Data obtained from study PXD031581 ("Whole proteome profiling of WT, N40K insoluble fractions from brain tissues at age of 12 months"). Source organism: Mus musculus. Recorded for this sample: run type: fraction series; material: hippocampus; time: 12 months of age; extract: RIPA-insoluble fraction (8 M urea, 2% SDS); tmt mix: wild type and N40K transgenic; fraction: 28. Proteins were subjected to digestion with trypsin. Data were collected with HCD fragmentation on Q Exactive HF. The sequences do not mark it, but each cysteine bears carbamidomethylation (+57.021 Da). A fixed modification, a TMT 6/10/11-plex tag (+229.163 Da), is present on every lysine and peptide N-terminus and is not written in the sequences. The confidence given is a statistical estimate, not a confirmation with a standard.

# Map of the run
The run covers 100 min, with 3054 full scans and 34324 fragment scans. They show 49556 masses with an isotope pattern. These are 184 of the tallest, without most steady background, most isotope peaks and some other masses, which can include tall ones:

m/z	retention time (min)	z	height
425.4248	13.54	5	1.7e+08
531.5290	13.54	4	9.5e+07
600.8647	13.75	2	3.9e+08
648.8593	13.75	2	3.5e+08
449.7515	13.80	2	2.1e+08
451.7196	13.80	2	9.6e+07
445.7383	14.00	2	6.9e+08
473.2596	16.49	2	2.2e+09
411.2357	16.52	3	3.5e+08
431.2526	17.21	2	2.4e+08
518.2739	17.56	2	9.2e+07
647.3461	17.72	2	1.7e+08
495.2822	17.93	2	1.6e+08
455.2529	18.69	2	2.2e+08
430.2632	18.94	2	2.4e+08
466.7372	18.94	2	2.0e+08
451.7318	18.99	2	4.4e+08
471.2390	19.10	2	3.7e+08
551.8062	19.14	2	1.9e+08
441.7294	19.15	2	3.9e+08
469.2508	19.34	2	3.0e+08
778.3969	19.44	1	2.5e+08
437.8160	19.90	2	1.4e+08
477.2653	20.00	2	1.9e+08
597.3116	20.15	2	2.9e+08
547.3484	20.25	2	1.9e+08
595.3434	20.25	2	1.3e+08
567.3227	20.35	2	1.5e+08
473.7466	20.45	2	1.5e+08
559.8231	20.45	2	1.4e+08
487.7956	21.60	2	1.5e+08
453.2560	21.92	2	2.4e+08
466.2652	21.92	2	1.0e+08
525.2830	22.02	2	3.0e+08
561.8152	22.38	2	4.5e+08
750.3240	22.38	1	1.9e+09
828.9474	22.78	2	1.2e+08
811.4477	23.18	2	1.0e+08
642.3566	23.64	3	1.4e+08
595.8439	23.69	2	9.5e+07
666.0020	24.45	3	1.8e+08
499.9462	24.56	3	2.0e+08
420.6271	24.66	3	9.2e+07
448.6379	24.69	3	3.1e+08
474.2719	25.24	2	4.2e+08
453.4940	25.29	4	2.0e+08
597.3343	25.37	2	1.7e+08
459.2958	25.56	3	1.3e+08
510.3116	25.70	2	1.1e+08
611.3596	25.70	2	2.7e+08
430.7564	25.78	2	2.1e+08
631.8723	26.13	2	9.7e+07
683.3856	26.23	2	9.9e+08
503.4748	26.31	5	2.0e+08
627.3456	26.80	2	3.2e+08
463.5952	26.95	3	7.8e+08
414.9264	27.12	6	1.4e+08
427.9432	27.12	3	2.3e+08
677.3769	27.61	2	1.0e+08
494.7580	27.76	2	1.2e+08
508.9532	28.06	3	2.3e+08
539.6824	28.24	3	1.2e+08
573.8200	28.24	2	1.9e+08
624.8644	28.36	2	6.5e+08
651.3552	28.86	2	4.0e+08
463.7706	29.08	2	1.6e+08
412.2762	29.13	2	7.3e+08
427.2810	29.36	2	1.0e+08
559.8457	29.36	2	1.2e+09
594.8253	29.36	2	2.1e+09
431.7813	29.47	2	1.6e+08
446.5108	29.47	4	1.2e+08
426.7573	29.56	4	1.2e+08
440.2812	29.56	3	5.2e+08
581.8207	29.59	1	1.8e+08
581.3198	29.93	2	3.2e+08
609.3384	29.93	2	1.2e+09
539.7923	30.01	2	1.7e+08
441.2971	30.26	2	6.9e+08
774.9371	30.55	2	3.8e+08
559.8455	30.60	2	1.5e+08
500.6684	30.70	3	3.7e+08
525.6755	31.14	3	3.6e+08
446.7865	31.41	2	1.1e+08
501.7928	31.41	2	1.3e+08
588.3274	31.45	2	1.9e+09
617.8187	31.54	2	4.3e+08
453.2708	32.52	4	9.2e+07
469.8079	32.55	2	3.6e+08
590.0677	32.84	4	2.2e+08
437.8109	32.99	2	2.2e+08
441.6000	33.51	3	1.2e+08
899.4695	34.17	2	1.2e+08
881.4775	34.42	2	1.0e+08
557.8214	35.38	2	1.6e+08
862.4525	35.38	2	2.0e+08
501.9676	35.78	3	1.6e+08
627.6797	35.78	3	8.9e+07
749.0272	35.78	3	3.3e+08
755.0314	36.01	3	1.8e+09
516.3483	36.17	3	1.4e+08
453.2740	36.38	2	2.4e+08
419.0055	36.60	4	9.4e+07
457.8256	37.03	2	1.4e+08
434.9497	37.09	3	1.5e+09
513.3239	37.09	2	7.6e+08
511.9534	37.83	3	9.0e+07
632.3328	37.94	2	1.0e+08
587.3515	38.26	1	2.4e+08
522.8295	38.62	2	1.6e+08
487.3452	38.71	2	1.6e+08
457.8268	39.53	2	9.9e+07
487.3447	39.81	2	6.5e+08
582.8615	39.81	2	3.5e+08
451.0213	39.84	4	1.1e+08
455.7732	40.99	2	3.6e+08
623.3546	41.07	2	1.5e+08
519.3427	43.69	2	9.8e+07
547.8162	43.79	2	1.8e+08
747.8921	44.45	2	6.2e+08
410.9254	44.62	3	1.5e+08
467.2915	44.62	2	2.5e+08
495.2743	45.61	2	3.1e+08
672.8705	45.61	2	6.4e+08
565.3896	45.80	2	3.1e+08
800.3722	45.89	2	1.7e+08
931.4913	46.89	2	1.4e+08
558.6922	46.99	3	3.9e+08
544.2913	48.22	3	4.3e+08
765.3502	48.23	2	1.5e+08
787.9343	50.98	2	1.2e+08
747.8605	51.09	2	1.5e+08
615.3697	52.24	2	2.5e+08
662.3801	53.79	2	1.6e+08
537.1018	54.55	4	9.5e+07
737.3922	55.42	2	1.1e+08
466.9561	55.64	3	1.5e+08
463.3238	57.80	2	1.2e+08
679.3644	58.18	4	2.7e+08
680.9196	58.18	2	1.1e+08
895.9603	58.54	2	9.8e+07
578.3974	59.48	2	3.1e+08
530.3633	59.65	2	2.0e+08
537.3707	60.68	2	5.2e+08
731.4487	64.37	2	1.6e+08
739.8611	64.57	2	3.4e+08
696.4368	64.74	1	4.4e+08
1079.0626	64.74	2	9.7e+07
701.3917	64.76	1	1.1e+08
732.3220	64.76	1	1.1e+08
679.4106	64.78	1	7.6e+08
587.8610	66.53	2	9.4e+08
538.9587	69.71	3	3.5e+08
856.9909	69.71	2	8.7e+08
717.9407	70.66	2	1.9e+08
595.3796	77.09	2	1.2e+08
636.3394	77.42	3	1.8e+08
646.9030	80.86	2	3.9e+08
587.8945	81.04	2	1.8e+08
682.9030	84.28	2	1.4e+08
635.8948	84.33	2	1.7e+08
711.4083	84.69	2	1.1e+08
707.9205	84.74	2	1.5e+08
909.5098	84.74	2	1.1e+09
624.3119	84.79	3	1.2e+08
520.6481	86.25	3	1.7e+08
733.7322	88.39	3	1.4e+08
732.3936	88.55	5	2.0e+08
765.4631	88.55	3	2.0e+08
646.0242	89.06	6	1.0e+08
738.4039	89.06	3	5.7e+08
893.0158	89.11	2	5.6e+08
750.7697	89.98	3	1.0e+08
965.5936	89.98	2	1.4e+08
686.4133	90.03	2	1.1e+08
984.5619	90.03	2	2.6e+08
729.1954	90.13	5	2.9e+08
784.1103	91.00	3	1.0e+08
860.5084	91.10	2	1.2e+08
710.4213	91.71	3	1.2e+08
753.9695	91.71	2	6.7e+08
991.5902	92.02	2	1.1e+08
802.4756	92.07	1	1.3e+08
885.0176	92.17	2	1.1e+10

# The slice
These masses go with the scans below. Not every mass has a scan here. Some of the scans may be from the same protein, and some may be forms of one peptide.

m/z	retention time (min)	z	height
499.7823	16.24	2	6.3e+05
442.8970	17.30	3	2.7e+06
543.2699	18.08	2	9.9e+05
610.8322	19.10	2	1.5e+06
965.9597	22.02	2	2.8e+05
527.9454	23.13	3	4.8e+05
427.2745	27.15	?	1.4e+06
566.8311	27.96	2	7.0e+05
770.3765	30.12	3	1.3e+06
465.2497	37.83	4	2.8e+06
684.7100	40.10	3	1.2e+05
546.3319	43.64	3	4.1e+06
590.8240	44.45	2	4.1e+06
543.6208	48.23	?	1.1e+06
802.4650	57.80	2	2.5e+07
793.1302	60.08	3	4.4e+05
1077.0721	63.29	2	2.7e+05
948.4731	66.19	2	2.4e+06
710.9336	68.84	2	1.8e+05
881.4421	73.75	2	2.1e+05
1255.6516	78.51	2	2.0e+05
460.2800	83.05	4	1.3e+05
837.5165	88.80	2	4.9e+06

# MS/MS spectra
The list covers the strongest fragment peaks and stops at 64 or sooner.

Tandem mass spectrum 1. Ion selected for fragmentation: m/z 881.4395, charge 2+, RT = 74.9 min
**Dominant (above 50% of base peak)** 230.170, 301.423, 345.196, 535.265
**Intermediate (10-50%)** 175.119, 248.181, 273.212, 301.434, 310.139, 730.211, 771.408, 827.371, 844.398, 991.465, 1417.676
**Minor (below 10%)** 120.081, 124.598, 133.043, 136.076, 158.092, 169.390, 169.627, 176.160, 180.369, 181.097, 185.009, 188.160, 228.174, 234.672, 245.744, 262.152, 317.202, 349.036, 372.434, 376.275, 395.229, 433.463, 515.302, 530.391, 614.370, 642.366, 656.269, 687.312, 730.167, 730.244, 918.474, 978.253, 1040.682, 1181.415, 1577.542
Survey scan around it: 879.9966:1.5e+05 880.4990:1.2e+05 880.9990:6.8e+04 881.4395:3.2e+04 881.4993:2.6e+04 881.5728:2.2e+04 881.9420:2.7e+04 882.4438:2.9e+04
Ion assignments: [(175.12, "y1"), (262.15, "y2"), (535.27, "y4"), (844.40, "y7"), (991.47, "y8"), (1417.68, "y12"), (345.20, "b1"), (642.37, "b4"), (771.41, "b5"), (918.47, "b6"), (158.09, "y1-NH3"), (827.37, "y7-NH3"), (317.20, "a1"), (515.30, "a3"), (614.37, "a4"), (310.14, "int. PPD"), (120.08, "immonium F"), (133.04, "immonium C(cam)"), (230.17, "intact tag")]
Suggested sequence: DPTVEFPPDLCSR
How sure: very high, 99%
From: Cytoplasmic dynein 1 heavy chain 1 (Dync1h1, Q9JHU4)

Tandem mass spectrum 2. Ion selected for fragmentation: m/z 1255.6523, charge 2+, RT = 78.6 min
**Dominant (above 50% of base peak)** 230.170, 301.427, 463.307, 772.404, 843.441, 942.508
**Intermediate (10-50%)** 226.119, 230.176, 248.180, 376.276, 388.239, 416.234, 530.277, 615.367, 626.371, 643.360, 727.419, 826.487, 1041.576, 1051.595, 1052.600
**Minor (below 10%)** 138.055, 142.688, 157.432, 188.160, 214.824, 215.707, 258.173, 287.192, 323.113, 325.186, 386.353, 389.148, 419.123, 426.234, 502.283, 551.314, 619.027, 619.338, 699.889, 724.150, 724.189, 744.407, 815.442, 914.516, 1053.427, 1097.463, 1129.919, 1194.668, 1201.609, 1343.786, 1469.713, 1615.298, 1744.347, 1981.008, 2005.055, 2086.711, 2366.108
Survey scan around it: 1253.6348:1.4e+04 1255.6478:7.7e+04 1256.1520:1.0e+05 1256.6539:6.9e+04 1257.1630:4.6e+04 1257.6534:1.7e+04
Ion assignments: [(376.28, "y1"), (463.31, "y2"), (626.37, "y3"), (727.42, "y4"), (826.49, "y5"), (1051.60, "y7"), (1469.71, "y10"), (1981.01, "y15"), (287.19, "b1"), (416.23, "b2"), (530.28, "b3"), (643.36, "b4"), (772.40, "b5"), (843.44, "b6"), (942.51, "b7"), (1041.58, "b8"), (1201.61, "b9"), (388.24, "a2"), (502.28, "a3"), (615.37, "a4"), (744.41, "a5"), (815.44, "a6"), (914.52, "a7"), (226.12, "int. PQ"), (325.19, "int. PQV"), (389.15, "int. VCE"), (419.12, "int. CEE"), (426.23, "int. PQVT"), (230.17, "intact tag"), (1052.60, "y7 isotope")]
Suggested sequence: GENLEAVVCEEPQVTYSK
How sure: very high, 99%
From: CD99 antigen-like protein 2 (Cd99l2, Q8BIF0)

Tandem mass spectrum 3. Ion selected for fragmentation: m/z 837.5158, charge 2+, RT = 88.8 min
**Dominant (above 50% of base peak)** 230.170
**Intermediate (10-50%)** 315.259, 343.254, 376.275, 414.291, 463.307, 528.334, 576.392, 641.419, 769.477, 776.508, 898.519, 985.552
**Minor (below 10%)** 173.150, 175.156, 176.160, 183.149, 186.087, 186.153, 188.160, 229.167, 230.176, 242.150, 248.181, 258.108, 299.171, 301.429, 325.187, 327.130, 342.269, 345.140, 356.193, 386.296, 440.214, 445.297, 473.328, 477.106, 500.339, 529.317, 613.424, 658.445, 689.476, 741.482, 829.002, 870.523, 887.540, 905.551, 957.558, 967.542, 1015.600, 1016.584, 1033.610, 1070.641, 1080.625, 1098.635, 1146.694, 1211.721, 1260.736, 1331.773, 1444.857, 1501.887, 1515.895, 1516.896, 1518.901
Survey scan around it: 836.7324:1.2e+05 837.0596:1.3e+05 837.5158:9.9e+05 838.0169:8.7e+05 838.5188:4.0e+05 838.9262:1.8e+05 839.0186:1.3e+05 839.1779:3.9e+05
Ion assignments: [(376.28, "y1"), (463.31, "y2"), (576.39, "y3"), (689.48, "y4"), (776.51, "y5"), (905.55, "y6"), (1033.61, "y7"), (1146.69, "y8"), (1260.74, "y9"), (1331.77, "y10"), (343.25, "b1"), (414.29, "b2"), (528.33, "b3"), (641.42, "b4"), (769.48, "b5"), (898.52, "b6"), (985.55, "b7"), (1098.64, "b8"), (1211.72, "b9"), (445.30, "y2-H2O"), (887.54, "y6-H2O"), (1015.60, "y7-H2O"), (1016.58, "y7-NH3"), (967.54, "b7-H2O"), (1080.63, "b8-H2O"), (315.26, "a1"), (386.30, "a2"), (500.34, "a3"), (613.42, "a4"), (741.48, "a5"), (870.52, "a6"), (957.56, "a7"), (1070.64, "a8"), (829.00, "parent-NH3(2+)"), (186.09, "int. AN"), (242.15, "int. LQ"), (258.11, "int. QE"), (299.17, "int. ANL"), (327.13, "int. QES-H2O"), (345.14, "int. QES"), (356.19, "int. NLQ"), (230.17, "intact tag")]
Suggested sequence: IANLQESLLSK
How sure: very high, 99%
From: Centrosomal protein of 135 kDa (Cep135, Q6P5D4)

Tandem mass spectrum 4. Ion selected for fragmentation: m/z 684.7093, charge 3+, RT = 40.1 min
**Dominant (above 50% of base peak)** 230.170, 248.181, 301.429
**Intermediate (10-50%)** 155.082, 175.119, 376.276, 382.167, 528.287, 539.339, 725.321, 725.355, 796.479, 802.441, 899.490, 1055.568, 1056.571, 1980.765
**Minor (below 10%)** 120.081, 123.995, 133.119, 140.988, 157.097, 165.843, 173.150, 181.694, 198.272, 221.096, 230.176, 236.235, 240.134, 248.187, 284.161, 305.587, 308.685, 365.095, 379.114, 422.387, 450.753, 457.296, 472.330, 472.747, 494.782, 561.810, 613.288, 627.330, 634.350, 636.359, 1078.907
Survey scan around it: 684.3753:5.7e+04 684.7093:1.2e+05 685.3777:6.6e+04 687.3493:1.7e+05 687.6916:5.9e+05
Ion assignments: none made
Suggested sequence: unknown

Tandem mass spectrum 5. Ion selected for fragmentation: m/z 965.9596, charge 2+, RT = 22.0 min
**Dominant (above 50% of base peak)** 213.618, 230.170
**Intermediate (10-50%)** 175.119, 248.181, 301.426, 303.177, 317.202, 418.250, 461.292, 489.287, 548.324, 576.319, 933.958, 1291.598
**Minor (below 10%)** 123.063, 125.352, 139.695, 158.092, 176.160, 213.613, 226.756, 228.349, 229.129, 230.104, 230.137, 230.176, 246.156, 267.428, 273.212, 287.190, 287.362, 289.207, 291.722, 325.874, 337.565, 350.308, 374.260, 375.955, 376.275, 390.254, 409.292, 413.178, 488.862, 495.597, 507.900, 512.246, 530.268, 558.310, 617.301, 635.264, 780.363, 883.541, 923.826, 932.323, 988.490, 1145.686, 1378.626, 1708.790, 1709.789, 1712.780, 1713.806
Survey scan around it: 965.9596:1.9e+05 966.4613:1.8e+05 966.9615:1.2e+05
Ion assignments: [(175.12, "y1"), (246.16, "y2"), (317.20, "b1"), (418.25, "b2"), (489.29, "b3"), (576.32, "b4"), (988.49, "b8"), (158.09, "y1-NH3"), (229.13, "y2-NH3"), (530.27, "y6-CH4SO"), (617.30, "y7-CH4SO"), (780.36, "y8-CH4SO"), (1291.60, "y13-CH4SO"), (1378.63, "y14-CH4SO"), (558.31, "b4-H2O"), (289.21, "a1"), (390.25, "a2"), (461.29, "a3"), (548.32, "a4"), (933.96, "parent-CH4SO(2+)"), (413.18, "int. PSNN"), (512.25, "int. PSNNV"), (230.17, "intact tag")]
Suggested sequence: STASPSNNVYSGGSM[Oxidation]AR
How sure: high, 90%
From: Serine/threonine-protein kinase MARK1 (Mark1, Q8VHJ5)

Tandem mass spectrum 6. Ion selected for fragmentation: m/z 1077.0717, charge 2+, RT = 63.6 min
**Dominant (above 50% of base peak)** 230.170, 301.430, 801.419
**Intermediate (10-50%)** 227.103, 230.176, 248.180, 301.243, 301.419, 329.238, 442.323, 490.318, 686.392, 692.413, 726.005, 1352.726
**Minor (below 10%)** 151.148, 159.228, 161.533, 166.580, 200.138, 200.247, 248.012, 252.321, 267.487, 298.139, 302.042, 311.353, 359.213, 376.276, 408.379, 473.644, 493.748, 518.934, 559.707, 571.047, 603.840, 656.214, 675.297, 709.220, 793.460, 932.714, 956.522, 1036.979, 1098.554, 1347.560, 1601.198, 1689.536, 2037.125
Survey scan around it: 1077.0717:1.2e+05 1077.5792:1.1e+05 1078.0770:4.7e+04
Ion assignments: [(376.28, "y1"), (490.32, "y3"), (692.41, "y5"), (793.46, "y6"), (956.52, "y7"), (1352.73, "y11"), (329.24, "b1"), (442.32, "b2"), (686.39, "b4"), (801.42, "b5"), (1098.55, "b8"), (301.24, "a1"), (298.14, "int. PEA"), (230.17, "intact tag")]
Suggested sequence: VIEDDPEAVYTTTGGK
How sure: very high, 99%
From: Ephrin type-A receptor 7 (Epha7, Q61772)

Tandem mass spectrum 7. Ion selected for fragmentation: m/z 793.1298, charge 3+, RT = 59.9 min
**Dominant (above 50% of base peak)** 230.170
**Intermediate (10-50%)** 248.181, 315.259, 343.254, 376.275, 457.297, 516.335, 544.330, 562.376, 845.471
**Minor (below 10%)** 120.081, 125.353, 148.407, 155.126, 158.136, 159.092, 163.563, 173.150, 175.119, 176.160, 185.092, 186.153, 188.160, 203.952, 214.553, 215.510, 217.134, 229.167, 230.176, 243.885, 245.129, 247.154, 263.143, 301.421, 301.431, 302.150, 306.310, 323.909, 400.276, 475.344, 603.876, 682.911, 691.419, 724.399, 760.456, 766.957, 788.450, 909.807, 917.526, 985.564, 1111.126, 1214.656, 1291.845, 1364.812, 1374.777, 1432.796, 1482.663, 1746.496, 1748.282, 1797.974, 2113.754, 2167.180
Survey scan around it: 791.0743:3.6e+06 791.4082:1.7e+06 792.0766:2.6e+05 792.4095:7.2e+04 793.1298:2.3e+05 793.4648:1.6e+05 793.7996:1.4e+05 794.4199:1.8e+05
Ion assignments: [(376.28, "y1"), (475.34, "y2"), (562.38, "y3"), (691.42, "y4"), (603.88, "y7(2+)"), (1364.81, "y9"), (682.91, "y9(2+)"), (766.96, "y11(2+)"), (917.53, "y14(2+)"), (343.25, "b1"), (400.28, "b2"), (457.30, "b3"), (544.33, "b4"), (788.45, "b6"), (845.47, "b7"), (1797.97, "b15-H2O"), (315.26, "a1"), (516.34, "a4"), (760.46, "a6"), (185.09, "int. SP"), (217.13, "int. PF-CO"), (245.13, "int. PF"), (302.15, "int. PFG"), (120.08, "immonium F"), (230.17, "intact tag")]
Suggested sequence: LGGSPFGPAGTGKTESVK
How sure: very high, 99%
From: Cytoplasmic dynein 1 heavy chain 1 (Dync1h1, Q9JHU4)

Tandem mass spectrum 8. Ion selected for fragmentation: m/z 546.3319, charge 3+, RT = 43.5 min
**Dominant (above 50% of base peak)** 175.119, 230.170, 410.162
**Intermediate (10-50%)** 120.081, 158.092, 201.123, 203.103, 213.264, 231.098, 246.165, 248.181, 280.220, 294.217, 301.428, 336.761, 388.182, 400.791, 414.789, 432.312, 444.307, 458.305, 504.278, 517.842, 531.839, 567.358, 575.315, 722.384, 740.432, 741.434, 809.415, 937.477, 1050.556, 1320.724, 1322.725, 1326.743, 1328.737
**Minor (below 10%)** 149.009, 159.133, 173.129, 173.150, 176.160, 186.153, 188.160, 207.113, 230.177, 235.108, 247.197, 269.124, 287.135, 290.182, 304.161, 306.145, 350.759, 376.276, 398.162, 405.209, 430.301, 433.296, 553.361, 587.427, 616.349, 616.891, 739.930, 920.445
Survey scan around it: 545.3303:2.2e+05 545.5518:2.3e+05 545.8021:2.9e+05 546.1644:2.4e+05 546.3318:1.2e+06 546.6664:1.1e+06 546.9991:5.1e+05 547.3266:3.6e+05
Ion assignments: [(175.12, "y1"), (304.16, "y2"), (405.21, "y3"), (504.28, "y4"), (575.32, "y5"), (722.38, "y6"), (809.42, "y7"), (937.48, "y8"), (1050.56, "y9"), (587.43, "b1"), (294.22, "b1(2+)"), (350.76, "b2(2+)"), (414.79, "b3(2+)"), (458.31, "b4(2+)"), (531.84, "b5(2+)"), (567.36, "b6(2+)"), (616.89, "b7(2+)"), (158.09, "y1-NH3"), (287.14, "y2-NH3"), (388.18, "y3-NH3"), (920.45, "y8-NH3"), (173.13, "int. VT-CO"), (201.12, "int. VT"), (203.10, "int. TE-CO"), (207.11, "int. SF-CO"), (231.10, "int. TE"), (235.11, "int. SF"), (306.15, "int. SFA"), (120.08, "immonium F"), (230.17, "intact tag")]
Suggested sequence: KLQSFAVTER
How sure: very high, 99%
From: Centrosomal protein of 135 kDa (Cep135, Q6P5D4)

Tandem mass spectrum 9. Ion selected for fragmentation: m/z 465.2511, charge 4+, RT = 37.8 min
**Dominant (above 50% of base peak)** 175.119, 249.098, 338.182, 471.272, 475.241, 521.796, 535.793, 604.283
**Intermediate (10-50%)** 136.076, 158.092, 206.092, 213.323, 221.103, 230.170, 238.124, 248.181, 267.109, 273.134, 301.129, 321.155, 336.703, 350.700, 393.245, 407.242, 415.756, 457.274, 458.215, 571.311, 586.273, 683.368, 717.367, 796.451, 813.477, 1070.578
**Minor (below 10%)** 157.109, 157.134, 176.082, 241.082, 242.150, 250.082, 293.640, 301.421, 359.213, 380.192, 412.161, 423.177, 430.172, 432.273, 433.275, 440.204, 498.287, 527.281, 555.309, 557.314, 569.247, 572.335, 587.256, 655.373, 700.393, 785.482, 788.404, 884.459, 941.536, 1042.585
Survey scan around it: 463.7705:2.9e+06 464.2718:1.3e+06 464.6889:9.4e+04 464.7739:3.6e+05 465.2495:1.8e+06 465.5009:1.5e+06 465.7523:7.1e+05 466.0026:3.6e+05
Ion assignments: [(175.12, "y1"), (338.18, "y2"), (475.24, "y3"), (238.12, "y3(2+)"), (604.28, "y4"), (717.37, "y5"), (788.40, "y6"), (359.21, "b1"), (572.34, "b3"), (700.39, "b4"), (350.70, "b4(2+)"), (813.48, "b5"), (407.24, "b5(2+)"), (941.54, "b6"), (471.27, "b6(2+)"), (1070.58, "b7"), (535.79, "b7(2+)"), (571.31, "b8(2+)"), (157.11, "y1-H2O"), (158.09, "y1-NH3"), (321.16, "y2-NH3"), (458.22, "y3-NH3"), (586.27, "y4-H2O"), (587.26, "y4-NH3"), (293.64, "y4-H2O(2+)"), (498.29, "b2-NH3"), (555.31, "b3-NH3"), (683.37, "b4-NH3"), (796.45, "b5-NH3"), (527.28, "b7-NH3(2+)"), (785.48, "a5"), (1042.59, "a7"), (242.15, "int. QL"), (249.10, "int. EH-H2O"), (267.11, "int. EH"), (273.13, "int. HY-CO"), (301.13, "int. HY"), (380.19, "int. IEH"), (412.16, "int. EHY-H2O"), (430.17, "int. EHY"), (136.08, "immonium Y"), (230.17, "intact tag")]
Suggested sequence: ERGQLQEAIEHYR
How sure: very high, 99%
From: UDP-N-acetylglucosamine--peptide N-acetylglucosaminyltransferase 110 kDa subunit (Ogt, Q8CGY8)

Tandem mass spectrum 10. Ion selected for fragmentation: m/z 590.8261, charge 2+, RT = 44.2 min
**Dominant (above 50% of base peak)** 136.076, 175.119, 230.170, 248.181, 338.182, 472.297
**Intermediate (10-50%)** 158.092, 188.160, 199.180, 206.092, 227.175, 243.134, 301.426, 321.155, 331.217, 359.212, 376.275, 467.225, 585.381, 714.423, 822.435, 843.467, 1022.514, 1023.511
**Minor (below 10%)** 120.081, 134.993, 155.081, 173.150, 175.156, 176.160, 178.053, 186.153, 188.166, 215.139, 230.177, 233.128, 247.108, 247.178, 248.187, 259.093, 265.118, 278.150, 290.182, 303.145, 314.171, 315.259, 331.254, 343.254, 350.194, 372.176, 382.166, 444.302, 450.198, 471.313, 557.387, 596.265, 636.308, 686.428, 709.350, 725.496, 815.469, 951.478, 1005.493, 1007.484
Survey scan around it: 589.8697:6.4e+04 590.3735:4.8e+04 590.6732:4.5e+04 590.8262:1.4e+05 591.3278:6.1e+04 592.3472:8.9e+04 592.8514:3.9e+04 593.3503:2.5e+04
Ion assignments: [(175.12, "y1"), (338.18, "y2"), (467.23, "y3"), (596.27, "y4"), (709.35, "y5"), (822.44, "y6"), (359.21, "b1"), (472.30, "b2"), (585.38, "b3"), (714.42, "b4"), (843.47, "b5"), (158.09, "y1-NH3"), (321.16, "y2-NH3"), (450.20, "y3-NH3"), (331.22, "a1"), (444.30, "a2"), (557.39, "a3"), (686.43, "a4"), (815.47, "a5"), (199.18, "int. LL-CO"), (215.14, "int. LE-CO"), (227.18, "int. LL"), (243.13, "int. LE"), (259.09, "int. EE"), (372.18, "int. LEE"), (136.08, "immonium Y"), (230.17, "intact tag")]
Suggested sequence: ELLEEYR
How sure: high, 90%
From: YjeF N-terminal domain-containing protein 3 (Yjefn3, F6W8I0)

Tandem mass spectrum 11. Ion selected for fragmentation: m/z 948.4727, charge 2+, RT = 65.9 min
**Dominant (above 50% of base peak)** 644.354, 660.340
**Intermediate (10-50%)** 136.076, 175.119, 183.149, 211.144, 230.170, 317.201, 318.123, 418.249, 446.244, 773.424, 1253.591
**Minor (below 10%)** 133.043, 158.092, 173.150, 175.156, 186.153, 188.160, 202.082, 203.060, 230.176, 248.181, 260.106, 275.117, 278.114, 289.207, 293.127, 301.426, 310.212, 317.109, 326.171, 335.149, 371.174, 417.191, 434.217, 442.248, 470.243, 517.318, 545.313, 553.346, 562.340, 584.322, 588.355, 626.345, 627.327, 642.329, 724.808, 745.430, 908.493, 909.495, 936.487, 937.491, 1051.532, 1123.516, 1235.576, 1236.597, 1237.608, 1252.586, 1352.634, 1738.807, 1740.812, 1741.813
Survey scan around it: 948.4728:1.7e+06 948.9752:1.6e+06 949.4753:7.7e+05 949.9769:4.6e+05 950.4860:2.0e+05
Ion assignments: [(175.12, "y1"), (335.15, "y2"), (434.22, "y3"), (644.35, "y5"), (1123.52, "y9"), (1236.60, "y10"), (317.20, "b1"), (446.24, "b2"), (545.31, "b3"), (660.34, "b4"), (773.42, "b5"), (936.49, "b6"), (1252.59, "b9"), (158.09, "y1-NH3"), (318.12, "y2-NH3"), (417.19, "y3-NH3"), (627.33, "y5-NH3"), (642.33, "b4-H2O"), (289.21, "a1"), (418.25, "a2"), (517.32, "a3"), (745.43, "a5"), (908.49, "a6"), (183.15, "int. PL-CO"), (202.08, "int. NS"), (211.14, "int. PL"), (260.11, "int. VC"), (278.11, "int. YN"), (310.21, "int. PLV"), (317.11, "int. NSD"), (326.17, "int. DPL"), (470.24, "int. PLVC"), (133.04, "immonium C(cam)"), (136.08, "immonium Y"), (230.17, "intact tag"), (937.49, "b6 isotope")]
Suggested sequence: SEVDLYNSDPLVCR
How sure: very high, 99%
From: Monoglyceride lipase (Mgll, O35678)

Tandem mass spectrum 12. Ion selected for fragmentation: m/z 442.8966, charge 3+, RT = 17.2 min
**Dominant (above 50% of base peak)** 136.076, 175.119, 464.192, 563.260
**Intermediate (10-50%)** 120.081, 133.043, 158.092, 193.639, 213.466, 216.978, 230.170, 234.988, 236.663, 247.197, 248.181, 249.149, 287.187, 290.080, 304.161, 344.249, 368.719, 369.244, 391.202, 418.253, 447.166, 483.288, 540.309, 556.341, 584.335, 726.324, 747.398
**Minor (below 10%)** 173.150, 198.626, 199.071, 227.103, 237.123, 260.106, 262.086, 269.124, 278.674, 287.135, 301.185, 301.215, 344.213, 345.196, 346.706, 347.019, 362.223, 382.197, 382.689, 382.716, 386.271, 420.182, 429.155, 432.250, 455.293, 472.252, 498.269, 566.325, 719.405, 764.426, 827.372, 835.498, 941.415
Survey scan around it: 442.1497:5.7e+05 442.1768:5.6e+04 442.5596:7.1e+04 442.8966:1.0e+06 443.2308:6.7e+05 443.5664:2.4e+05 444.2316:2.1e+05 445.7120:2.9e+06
Ion assignments: [(175.12, "y1"), (304.16, "y2"), (464.19, "y3"), (563.26, "y4"), (726.32, "y5"), (827.37, "y6"), (941.42, "y7"), (386.27, "b1"), (193.64, "b1(2+)"), (301.19, "b3(2+)"), (764.43, "b4"), (382.72, "b4(2+)"), (432.25, "b5(2+)"), (158.09, "y1-NH3"), (287.14, "y2-NH3"), (447.17, "y3-NH3"), (483.29, "b2-NH3"), (584.34, "b3-NH3"), (747.40, "b4-NH3"), (260.11, "int. VC"), (262.09, "int. CE-CO"), (290.08, "int. CE"), (133.04, "immonium C(cam)"), (136.08, "immonium Y"), (230.17, "intact tag")]
Suggested sequence: RNTYVCER
How sure: very high, 99%
From: Serine/threonine-protein kinase MARK1 (Mark1, Q8VHJ5)

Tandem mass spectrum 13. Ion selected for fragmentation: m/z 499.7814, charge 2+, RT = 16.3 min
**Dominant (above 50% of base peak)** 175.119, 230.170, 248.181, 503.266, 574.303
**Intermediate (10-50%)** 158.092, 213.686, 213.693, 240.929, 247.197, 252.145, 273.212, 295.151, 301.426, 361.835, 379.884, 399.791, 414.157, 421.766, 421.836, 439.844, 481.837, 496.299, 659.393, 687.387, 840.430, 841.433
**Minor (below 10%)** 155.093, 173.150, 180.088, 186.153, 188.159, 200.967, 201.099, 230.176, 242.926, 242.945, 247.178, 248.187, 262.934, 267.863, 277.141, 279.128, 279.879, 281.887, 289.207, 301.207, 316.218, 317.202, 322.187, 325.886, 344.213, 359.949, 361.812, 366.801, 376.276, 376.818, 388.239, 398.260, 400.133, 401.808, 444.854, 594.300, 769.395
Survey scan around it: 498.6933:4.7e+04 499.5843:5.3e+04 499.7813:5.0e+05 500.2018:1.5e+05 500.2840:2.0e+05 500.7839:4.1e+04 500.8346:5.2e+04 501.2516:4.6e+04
Ion assignments: [(175.12, "y1"), (496.30, "y4"), (317.20, "b1"), (388.24, "b2"), (503.27, "b3"), (574.30, "b4"), (687.39, "b5"), (158.09, "y1-NH3"), (295.15, "y2-NH3"), (594.30, "y5-NH3"), (289.21, "a1"), (659.39, "a5"), (322.19, "int. ALH"), (230.17, "intact tag")]
Suggested sequence: SADALHR
How sure: very high, 98%
From: YjeF N-terminal domain-containing protein 3 (Yjefn3, F6W8I0)

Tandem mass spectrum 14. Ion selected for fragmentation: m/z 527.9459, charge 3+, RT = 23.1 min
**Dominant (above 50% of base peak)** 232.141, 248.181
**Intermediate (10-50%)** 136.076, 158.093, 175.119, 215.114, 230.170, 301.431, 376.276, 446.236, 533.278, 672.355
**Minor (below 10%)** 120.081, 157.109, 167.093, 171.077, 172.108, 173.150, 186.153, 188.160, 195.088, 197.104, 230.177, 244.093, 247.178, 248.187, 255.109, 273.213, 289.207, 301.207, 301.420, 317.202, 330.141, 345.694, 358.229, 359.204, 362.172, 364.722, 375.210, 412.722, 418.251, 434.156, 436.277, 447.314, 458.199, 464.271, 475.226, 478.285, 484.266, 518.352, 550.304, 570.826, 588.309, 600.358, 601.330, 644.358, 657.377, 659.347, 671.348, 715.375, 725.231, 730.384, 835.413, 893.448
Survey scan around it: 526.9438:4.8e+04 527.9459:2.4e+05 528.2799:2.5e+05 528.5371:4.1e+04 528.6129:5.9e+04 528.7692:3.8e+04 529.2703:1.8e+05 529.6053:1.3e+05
Ion assignments: [(175.12, "y1"), (232.14, "y2"), (475.23, "y4"), (588.31, "y5"), (659.35, "y6"), (730.38, "y7"), (893.45, "y8"), (317.20, "b1"), (418.25, "b2"), (533.28, "b3"), (157.11, "y1-H2O"), (158.09, "y1-NH3"), (215.11, "y2-NH3"), (330.14, "y3-NH3"), (458.20, "y4-NH3"), (672.36, "b4-NH3"), (835.41, "b5-NH3"), (289.21, "a1"), (244.09, "int. QN[Deamidated]"), (136.08, "immonium Y"), (230.17, "intact tag")]
Suggested sequence: STDRYAALQN[Deamidated]GR
How sure: very high, 99%
From: Serine/threonine-protein kinase MARK1 (Mark1, Q8VHJ5)

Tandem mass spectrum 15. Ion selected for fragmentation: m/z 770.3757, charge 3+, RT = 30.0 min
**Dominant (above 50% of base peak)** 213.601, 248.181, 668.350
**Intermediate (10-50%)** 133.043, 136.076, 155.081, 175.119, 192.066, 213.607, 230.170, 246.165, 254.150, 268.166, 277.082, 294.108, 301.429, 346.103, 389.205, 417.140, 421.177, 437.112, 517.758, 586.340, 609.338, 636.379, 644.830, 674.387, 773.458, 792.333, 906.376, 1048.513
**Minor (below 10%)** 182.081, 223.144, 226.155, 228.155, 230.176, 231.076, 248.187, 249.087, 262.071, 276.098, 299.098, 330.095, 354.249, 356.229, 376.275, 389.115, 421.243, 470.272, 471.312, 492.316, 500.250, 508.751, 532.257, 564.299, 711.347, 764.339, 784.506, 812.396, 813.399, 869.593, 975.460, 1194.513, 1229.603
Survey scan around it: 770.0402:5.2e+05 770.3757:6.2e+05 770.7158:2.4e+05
Ion assignments: none made
Suggested sequence: none found

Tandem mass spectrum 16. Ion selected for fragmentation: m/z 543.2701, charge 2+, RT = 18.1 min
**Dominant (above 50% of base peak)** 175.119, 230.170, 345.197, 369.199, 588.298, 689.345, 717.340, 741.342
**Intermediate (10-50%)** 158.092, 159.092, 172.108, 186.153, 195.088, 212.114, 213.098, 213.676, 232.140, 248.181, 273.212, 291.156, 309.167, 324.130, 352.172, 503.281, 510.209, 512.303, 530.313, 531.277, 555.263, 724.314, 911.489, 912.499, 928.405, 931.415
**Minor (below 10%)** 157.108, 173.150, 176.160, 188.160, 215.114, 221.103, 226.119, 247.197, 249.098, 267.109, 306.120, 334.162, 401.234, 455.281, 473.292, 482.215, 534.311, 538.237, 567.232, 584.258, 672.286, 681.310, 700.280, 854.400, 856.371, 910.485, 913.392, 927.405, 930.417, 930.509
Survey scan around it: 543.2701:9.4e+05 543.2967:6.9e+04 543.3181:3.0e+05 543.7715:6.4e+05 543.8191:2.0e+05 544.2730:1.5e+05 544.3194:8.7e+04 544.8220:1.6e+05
Ion assignments: [(175.12, "y1"), (232.14, "y2"), (369.20, "y3"), (555.26, "y5"), (741.34, "y6"), (345.20, "b1"), (531.28, "b2"), (588.30, "b3"), (717.34, "b4"), (854.40, "b5"), (157.11, "y1-H2O"), (158.09, "y1-NH3"), (215.11, "y2-NH3"), (352.17, "y3-NH3"), (538.24, "y5-NH3"), (724.31, "y6-NH3"), (503.28, "a2"), (689.35, "a4"), (195.09, "int. HG"), (249.10, "int. EH-H2O"), (267.11, "int. EH"), (306.12, "int. GEH-H2O"), (324.13, "int. GEH"), (510.21, "int. WGEH"), (159.09, "immonium W"), (230.17, "intact tag")]
Suggested sequence: DWGEHGR
How sure: very high, 99%
From: Scaffold attachment factor B1 (Safb, D3YXK2)

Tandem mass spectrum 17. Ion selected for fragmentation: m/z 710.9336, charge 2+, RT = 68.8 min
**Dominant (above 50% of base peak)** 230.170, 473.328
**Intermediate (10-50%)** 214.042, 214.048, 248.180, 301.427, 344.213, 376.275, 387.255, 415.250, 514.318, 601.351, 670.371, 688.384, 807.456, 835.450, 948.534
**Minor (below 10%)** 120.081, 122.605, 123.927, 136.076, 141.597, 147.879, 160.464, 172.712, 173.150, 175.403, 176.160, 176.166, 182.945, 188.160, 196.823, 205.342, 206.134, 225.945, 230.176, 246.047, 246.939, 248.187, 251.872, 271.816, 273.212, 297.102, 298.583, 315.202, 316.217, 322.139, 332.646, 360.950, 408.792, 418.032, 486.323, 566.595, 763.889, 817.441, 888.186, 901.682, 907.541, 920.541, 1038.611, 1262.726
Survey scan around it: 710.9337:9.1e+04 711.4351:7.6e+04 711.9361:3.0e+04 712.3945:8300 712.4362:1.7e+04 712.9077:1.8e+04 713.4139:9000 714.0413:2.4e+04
Ion assignments: [(376.28, "y1"), (473.33, "y2"), (907.54, "y6"), (344.21, "b1"), (415.25, "b2"), (514.32, "b3"), (601.35, "b4"), (688.38, "b5"), (835.45, "b6"), (948.53, "b7"), (670.37, "b5-H2O"), (817.44, "b6-H2O"), (316.22, "a1"), (387.26, "a2"), (486.32, "a3"), (807.46, "a6"), (920.54, "a7"), (322.14, "int. SSF"), (120.08, "immonium F"), (230.17, "intact tag")]
Suggested sequence: NAVSSFLPK
How sure: very high, 99%
From: ATPase PAAT (Paat, Q9D2Q3)

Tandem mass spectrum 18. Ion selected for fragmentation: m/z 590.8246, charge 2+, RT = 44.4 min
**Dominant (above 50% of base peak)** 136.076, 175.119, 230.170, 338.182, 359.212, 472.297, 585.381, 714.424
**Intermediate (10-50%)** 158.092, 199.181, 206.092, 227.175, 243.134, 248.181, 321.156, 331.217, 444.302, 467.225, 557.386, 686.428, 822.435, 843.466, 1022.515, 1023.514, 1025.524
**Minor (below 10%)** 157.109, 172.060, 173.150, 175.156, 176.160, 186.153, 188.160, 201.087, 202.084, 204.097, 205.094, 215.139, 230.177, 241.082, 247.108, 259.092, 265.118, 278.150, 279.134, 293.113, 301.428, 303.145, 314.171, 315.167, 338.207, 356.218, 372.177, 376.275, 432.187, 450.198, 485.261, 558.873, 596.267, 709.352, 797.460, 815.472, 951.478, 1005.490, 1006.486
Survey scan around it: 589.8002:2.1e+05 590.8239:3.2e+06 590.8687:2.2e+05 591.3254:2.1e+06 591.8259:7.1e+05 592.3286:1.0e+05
Same precursor as scan 10 and at about the same time. Recurring here: scan 10's b4, b5, y1, y2, y3, y4, y5 and y6.
Ion assignments: [(175.12, "y1"), (338.18, "y2"), (467.23, "y3"), (596.27, "y4"), (709.35, "y5"), (822.44, "y6"), (359.21, "b1"), (472.30, "b2"), (585.38, "b3"), (714.42, "b4"), (843.47, "b5"), (157.11, "y1-H2O"), (158.09, "y1-NH3"), (321.16, "y2-NH3"), (450.20, "y3-NH3"), (331.22, "a1"), (444.30, "a2"), (557.39, "a3"), (686.43, "a4"), (815.47, "a5"), (199.18, "int. LL-CO"), (215.14, "int. LE-CO"), (227.18, "int. LL"), (241.08, "int. EE-H2O"), (243.13, "int. LE"), (259.09, "int. EE"), (265.12, "int. EY-CO"), (293.11, "int. EY"), (338.21, "int. LLE-H2O"), (356.22, "int. LLE"), (372.18, "int. LEE"), (485.26, "int. LLEE"), (136.08, "immonium Y"), (230.17, "intact tag")]
Suggested sequence: ELLEEYR
How sure: high, 90%
From: YjeF N-terminal domain-containing protein 3 (Yjefn3, F6W8I0)

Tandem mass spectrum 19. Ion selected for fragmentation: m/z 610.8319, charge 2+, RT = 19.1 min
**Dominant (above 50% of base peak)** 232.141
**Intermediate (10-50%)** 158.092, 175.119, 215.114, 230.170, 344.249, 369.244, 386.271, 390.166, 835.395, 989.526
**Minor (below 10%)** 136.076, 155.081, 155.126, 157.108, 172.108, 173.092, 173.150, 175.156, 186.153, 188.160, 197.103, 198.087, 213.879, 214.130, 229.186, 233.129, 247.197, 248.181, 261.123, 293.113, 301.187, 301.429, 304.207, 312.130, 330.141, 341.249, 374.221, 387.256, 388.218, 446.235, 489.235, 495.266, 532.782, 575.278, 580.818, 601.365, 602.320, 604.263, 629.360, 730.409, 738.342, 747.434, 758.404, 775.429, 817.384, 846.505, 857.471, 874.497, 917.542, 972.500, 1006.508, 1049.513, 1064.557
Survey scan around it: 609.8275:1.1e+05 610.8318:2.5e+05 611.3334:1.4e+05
Ion assignments: [(175.12, "y1"), (232.14, "y2"), (446.24, "y4"), (575.28, "y5"), (738.34, "y6"), (835.40, "y7"), (386.27, "b1"), (775.43, "b4"), (388.22, "b4(2+)"), (874.50, "b5"), (989.53, "b6"), (495.27, "b6(2+)"), (157.11, "y1-H2O"), (158.09, "y1-NH3"), (214.13, "y2-H2O"), (215.11, "y2-NH3"), (330.14, "y3-NH3"), (817.38, "y7-H2O"), (629.36, "b3-NH3"), (758.40, "b4-NH3"), (857.47, "b5-NH3"), (972.50, "b6-NH3"), (747.43, "a4"), (846.51, "a5"), (602.32, "parent-NH3(2+)"), (233.13, "int. PY-CO"), (261.12, "int. PY"), (293.11, "int. YE"), (390.17, "int. PYE"), (489.24, "int. PYEV"), (604.26, "int. PYEVD"), (136.08, "immonium Y"), (230.17, "intact tag")]
Suggested sequence: RPYEVDGR
How sure: very high, 99%
From: Scaffold attachment factor B1 (Safb, D3YXK2)

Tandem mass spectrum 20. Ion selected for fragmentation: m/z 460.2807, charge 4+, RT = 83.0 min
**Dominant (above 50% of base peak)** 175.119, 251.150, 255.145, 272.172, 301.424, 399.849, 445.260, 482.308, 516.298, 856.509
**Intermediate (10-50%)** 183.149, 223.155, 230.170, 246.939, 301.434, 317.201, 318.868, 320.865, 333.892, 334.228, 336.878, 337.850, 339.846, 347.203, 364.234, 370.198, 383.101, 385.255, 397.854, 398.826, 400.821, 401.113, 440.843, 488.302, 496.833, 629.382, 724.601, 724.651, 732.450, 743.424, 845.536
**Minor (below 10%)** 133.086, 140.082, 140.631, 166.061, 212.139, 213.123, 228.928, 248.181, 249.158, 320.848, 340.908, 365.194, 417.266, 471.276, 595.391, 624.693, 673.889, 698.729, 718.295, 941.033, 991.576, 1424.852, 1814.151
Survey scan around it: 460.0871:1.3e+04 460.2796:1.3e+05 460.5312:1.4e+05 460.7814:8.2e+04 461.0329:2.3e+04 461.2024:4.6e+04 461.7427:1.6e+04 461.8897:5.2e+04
Ion assignments: [(175.12, "y1"), (272.17, "y2"), (385.26, "y3"), (482.31, "y4"), (595.39, "y5"), (732.45, "y6"), (845.54, "y7"), (317.20, "b1"), (445.26, "b2"), (516.30, "b3"), (629.38, "b4"), (743.42, "b5"), (856.51, "b6"), (255.15, "y2-NH3"), (417.27, "a2"), (488.30, "a3"), (223.16, "int. IH-CO"), (251.15, "int. IH"), (364.23, "int. IHL"), (365.19, "int. NIH"), (230.17, "intact tag")]
Suggested sequence: SQALNIHLHLPLPR
How sure: very high, 99%
From: AP-4 complex subunit mu-1 (Ap4m1, Q9JKC7)

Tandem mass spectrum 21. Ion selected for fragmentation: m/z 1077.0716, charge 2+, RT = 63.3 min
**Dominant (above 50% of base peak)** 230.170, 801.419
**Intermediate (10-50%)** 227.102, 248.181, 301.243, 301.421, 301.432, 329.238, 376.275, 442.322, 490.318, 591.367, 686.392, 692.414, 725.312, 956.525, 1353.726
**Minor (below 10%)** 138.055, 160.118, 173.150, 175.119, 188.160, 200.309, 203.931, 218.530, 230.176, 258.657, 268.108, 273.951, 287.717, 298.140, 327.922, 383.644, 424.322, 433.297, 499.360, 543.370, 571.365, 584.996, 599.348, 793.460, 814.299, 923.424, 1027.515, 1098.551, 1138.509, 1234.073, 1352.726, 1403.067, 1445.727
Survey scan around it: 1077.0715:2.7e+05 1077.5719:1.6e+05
Same precursor as scan 6 and at about the same time. The peaks in common include that scan's b5, b8, y1, y3, y5, y6, y7 and y11.
Ion assignments: [(376.28, "y1"), (433.30, "y2"), (490.32, "y3"), (591.37, "y4"), (692.41, "y5"), (793.46, "y6"), (956.53, "y7"), (1352.73, "y11"), (329.24, "b1"), (442.32, "b2"), (571.37, "b3"), (686.39, "b4"), (801.42, "b5"), (1027.52, "b7"), (1098.55, "b8"), (301.24, "a1"), (543.37, "a3"), (227.10, "int. PE"), (298.14, "int. PEA"), (230.17, "intact tag")]
Suggested sequence: VIEDDPEAVYTTTGGK
How sure: very high, 99%
From: Ephrin type-A receptor 7 (Epha7, Q61772)

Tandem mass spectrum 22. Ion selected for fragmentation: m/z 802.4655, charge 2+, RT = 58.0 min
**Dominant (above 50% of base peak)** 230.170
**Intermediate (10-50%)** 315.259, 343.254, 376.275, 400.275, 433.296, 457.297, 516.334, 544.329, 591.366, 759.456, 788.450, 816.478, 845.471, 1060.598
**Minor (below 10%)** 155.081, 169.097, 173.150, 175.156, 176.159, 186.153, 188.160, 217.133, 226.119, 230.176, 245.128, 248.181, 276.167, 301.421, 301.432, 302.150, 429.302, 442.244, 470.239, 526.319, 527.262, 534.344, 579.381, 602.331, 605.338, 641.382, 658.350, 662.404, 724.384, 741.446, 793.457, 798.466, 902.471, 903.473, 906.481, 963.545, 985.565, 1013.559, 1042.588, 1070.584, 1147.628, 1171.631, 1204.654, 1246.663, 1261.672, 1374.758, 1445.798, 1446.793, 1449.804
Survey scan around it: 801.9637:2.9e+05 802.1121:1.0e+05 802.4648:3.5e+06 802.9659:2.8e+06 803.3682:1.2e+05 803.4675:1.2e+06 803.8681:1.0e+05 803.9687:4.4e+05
Relative to scan 7, the neutral mass is about 773.45 Da lighter. Shared peaks include that scan's b1, b2, b3, b4, b6, b7 and y1. Moved by the same mass: that scan's y9 to 591.37 (y4 here).
Ion assignments: [(376.28, "y1"), (433.30, "y2"), (534.34, "y3"), (591.37, "y4"), (662.40, "y5"), (759.46, "y6"), (816.48, "y7"), (963.55, "y8"), (1060.60, "y9"), (1147.63, "y10"), (1204.65, "y11"), (1261.67, "y12"), (343.25, "b1"), (400.28, "b2"), (457.30, "b3"), (544.33, "b4"), (641.38, "b5"), (788.45, "b6"), (845.47, "b7"), (1013.56, "b9"), (1070.58, "b10"), (1171.63, "b11"), (516.33, "y3-H2O"), (741.45, "y6-H2O"), (798.47, "y7-H2O"), (1042.59, "y9-H2O"), (526.32, "b4-H2O"), (315.26, "a1"), (429.30, "a3"), (985.57, "a9"), (793.46, "parent-H2O(2+)"), (155.08, "int. GP"), (169.10, "int. PA"), (217.13, "int. PF-CO"), (226.12, "int. GPA"), (245.13, "int. PF"), (302.15, "int. PFG"), (470.24, "int. PFGPA"), (527.26, "int. PFGPAG"), (230.17, "intact tag")]
Suggested sequence: LGGSPFGPAGTGK
How sure: very high, 99%
From: Cytoplasmic dynein 1 heavy chain 1 (Dync1h1, Q9JHU4)

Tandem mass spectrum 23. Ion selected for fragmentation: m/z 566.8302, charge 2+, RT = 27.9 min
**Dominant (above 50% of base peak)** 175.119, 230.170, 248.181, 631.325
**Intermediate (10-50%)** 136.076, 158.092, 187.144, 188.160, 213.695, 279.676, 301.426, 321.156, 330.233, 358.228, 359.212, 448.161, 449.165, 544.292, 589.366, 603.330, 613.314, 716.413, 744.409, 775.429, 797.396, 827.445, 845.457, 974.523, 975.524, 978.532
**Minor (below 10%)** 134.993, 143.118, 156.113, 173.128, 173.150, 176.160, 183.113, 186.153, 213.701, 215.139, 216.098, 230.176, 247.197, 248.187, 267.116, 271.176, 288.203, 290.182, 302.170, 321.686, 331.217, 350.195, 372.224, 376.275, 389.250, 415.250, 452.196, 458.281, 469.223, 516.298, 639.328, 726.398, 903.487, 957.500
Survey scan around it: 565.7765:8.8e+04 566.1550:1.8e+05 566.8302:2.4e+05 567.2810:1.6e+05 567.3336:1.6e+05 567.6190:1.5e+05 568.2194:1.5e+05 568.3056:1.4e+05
Ion assignments: [(175.12, "y1"), (288.20, "y2"), (389.25, "y3"), (589.37, "y5"), (775.43, "y7"), (358.23, "b1"), (415.25, "b2"), (544.29, "b3"), (631.33, "b4"), (744.41, "b5"), (845.46, "b6"), (158.09, "y1-NH3"), (271.18, "y2-NH3"), (372.22, "y3-NH3"), (613.31, "b4-H2O"), (726.40, "b5-H2O"), (827.45, "b6-H2O"), (330.23, "a1"), (516.30, "a3"), (603.33, "a4"), (716.41, "a5"), (302.17, "int. SIT"), (230.17, "intact tag")]
Suggested sequence: QGESITIR
How sure: very high, 99%
From: Platelet-derived growth factor receptor beta (Pdgfrb, P05622)

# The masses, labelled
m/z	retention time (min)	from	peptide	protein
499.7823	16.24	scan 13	SADALHR	Yjefn3
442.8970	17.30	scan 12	RNTYVCER	Mark1
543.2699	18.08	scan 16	DWGEHGR	Safb
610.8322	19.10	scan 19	RPYEVDGR	Safb
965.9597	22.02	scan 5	STASPSNNVYSGGSM[Oxidation]AR	Mark1
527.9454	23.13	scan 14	STDRYAALQN[Deamidated]GR	Mark1
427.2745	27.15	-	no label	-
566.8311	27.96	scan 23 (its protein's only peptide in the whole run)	QGESITIR	Pdgfrb (rests on one peptide)
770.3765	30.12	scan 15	no label	-
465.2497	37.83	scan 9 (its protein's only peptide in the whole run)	ERGQLQEAIEHYR	Ogt (rests on one peptide)
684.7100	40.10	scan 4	no label	-
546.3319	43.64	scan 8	KLQSFAVTER	Cep135
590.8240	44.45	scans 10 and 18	ELLEEYR	Yjefn3
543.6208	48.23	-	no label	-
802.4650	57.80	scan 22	LGGSPFGPAGTGK	Dync1h1
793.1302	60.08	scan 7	LGGSPFGPAGTGKTESVK	Dync1h1
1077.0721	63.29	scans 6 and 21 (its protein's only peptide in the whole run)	VIEDDPEAVYTTTGGK	Epha7 (rests on one peptide)
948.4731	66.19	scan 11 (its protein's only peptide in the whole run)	SEVDLYNSDPLVCR	Mgll (rests on one peptide)
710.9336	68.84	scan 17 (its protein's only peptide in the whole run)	NAVSSFLPK	Paat (rests on one peptide)
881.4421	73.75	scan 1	DPTVEFPPDLCSR	Dync1h1
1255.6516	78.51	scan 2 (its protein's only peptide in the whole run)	GENLEAVVCEEPQVTYSK	Cd99l2 (rests on one peptide)
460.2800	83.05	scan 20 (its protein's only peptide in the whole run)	SQALNIHLHLPLPR	Ap4m1 (rests on one peptide)
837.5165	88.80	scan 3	IANLQESLLSK	Cep135

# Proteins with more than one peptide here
- Scans 1, 7 and 22: 3 peptides of Cytoplasmic dynein 1 heavy chain 1 (Dync1h1, Q9JHU4). These scans cover residues 1898-1915 and 3681-3693 of its 4644 residues.
- Scans 3 and 8: 2 peptides of Centrosomal protein of 135 kDa (Cep135, Q6P5D4). These scans cover residues 409-418 and 750-760 of its 1140 residues.
- Scans 5, 12 and 14: 3 peptides of Serine/threonine-protein kinase MARK1 (Mark1, Q8VHJ5). These scans cover residues 485-521 of its 795 residues.
- Scans 10, 13 and 18: 2 peptides of YjeF N-terminal domain-containing protein 3 (Yjefn3, F6W8I0). These scans cover residues 32-38 and 107-113 of its 251 residues.
- Scans 16 and 19: 2 peptides of Scaffold attachment factor B1 (Safb, D3YXK2). These scans cover residues 733-740 and 841-847 of its 937 residues.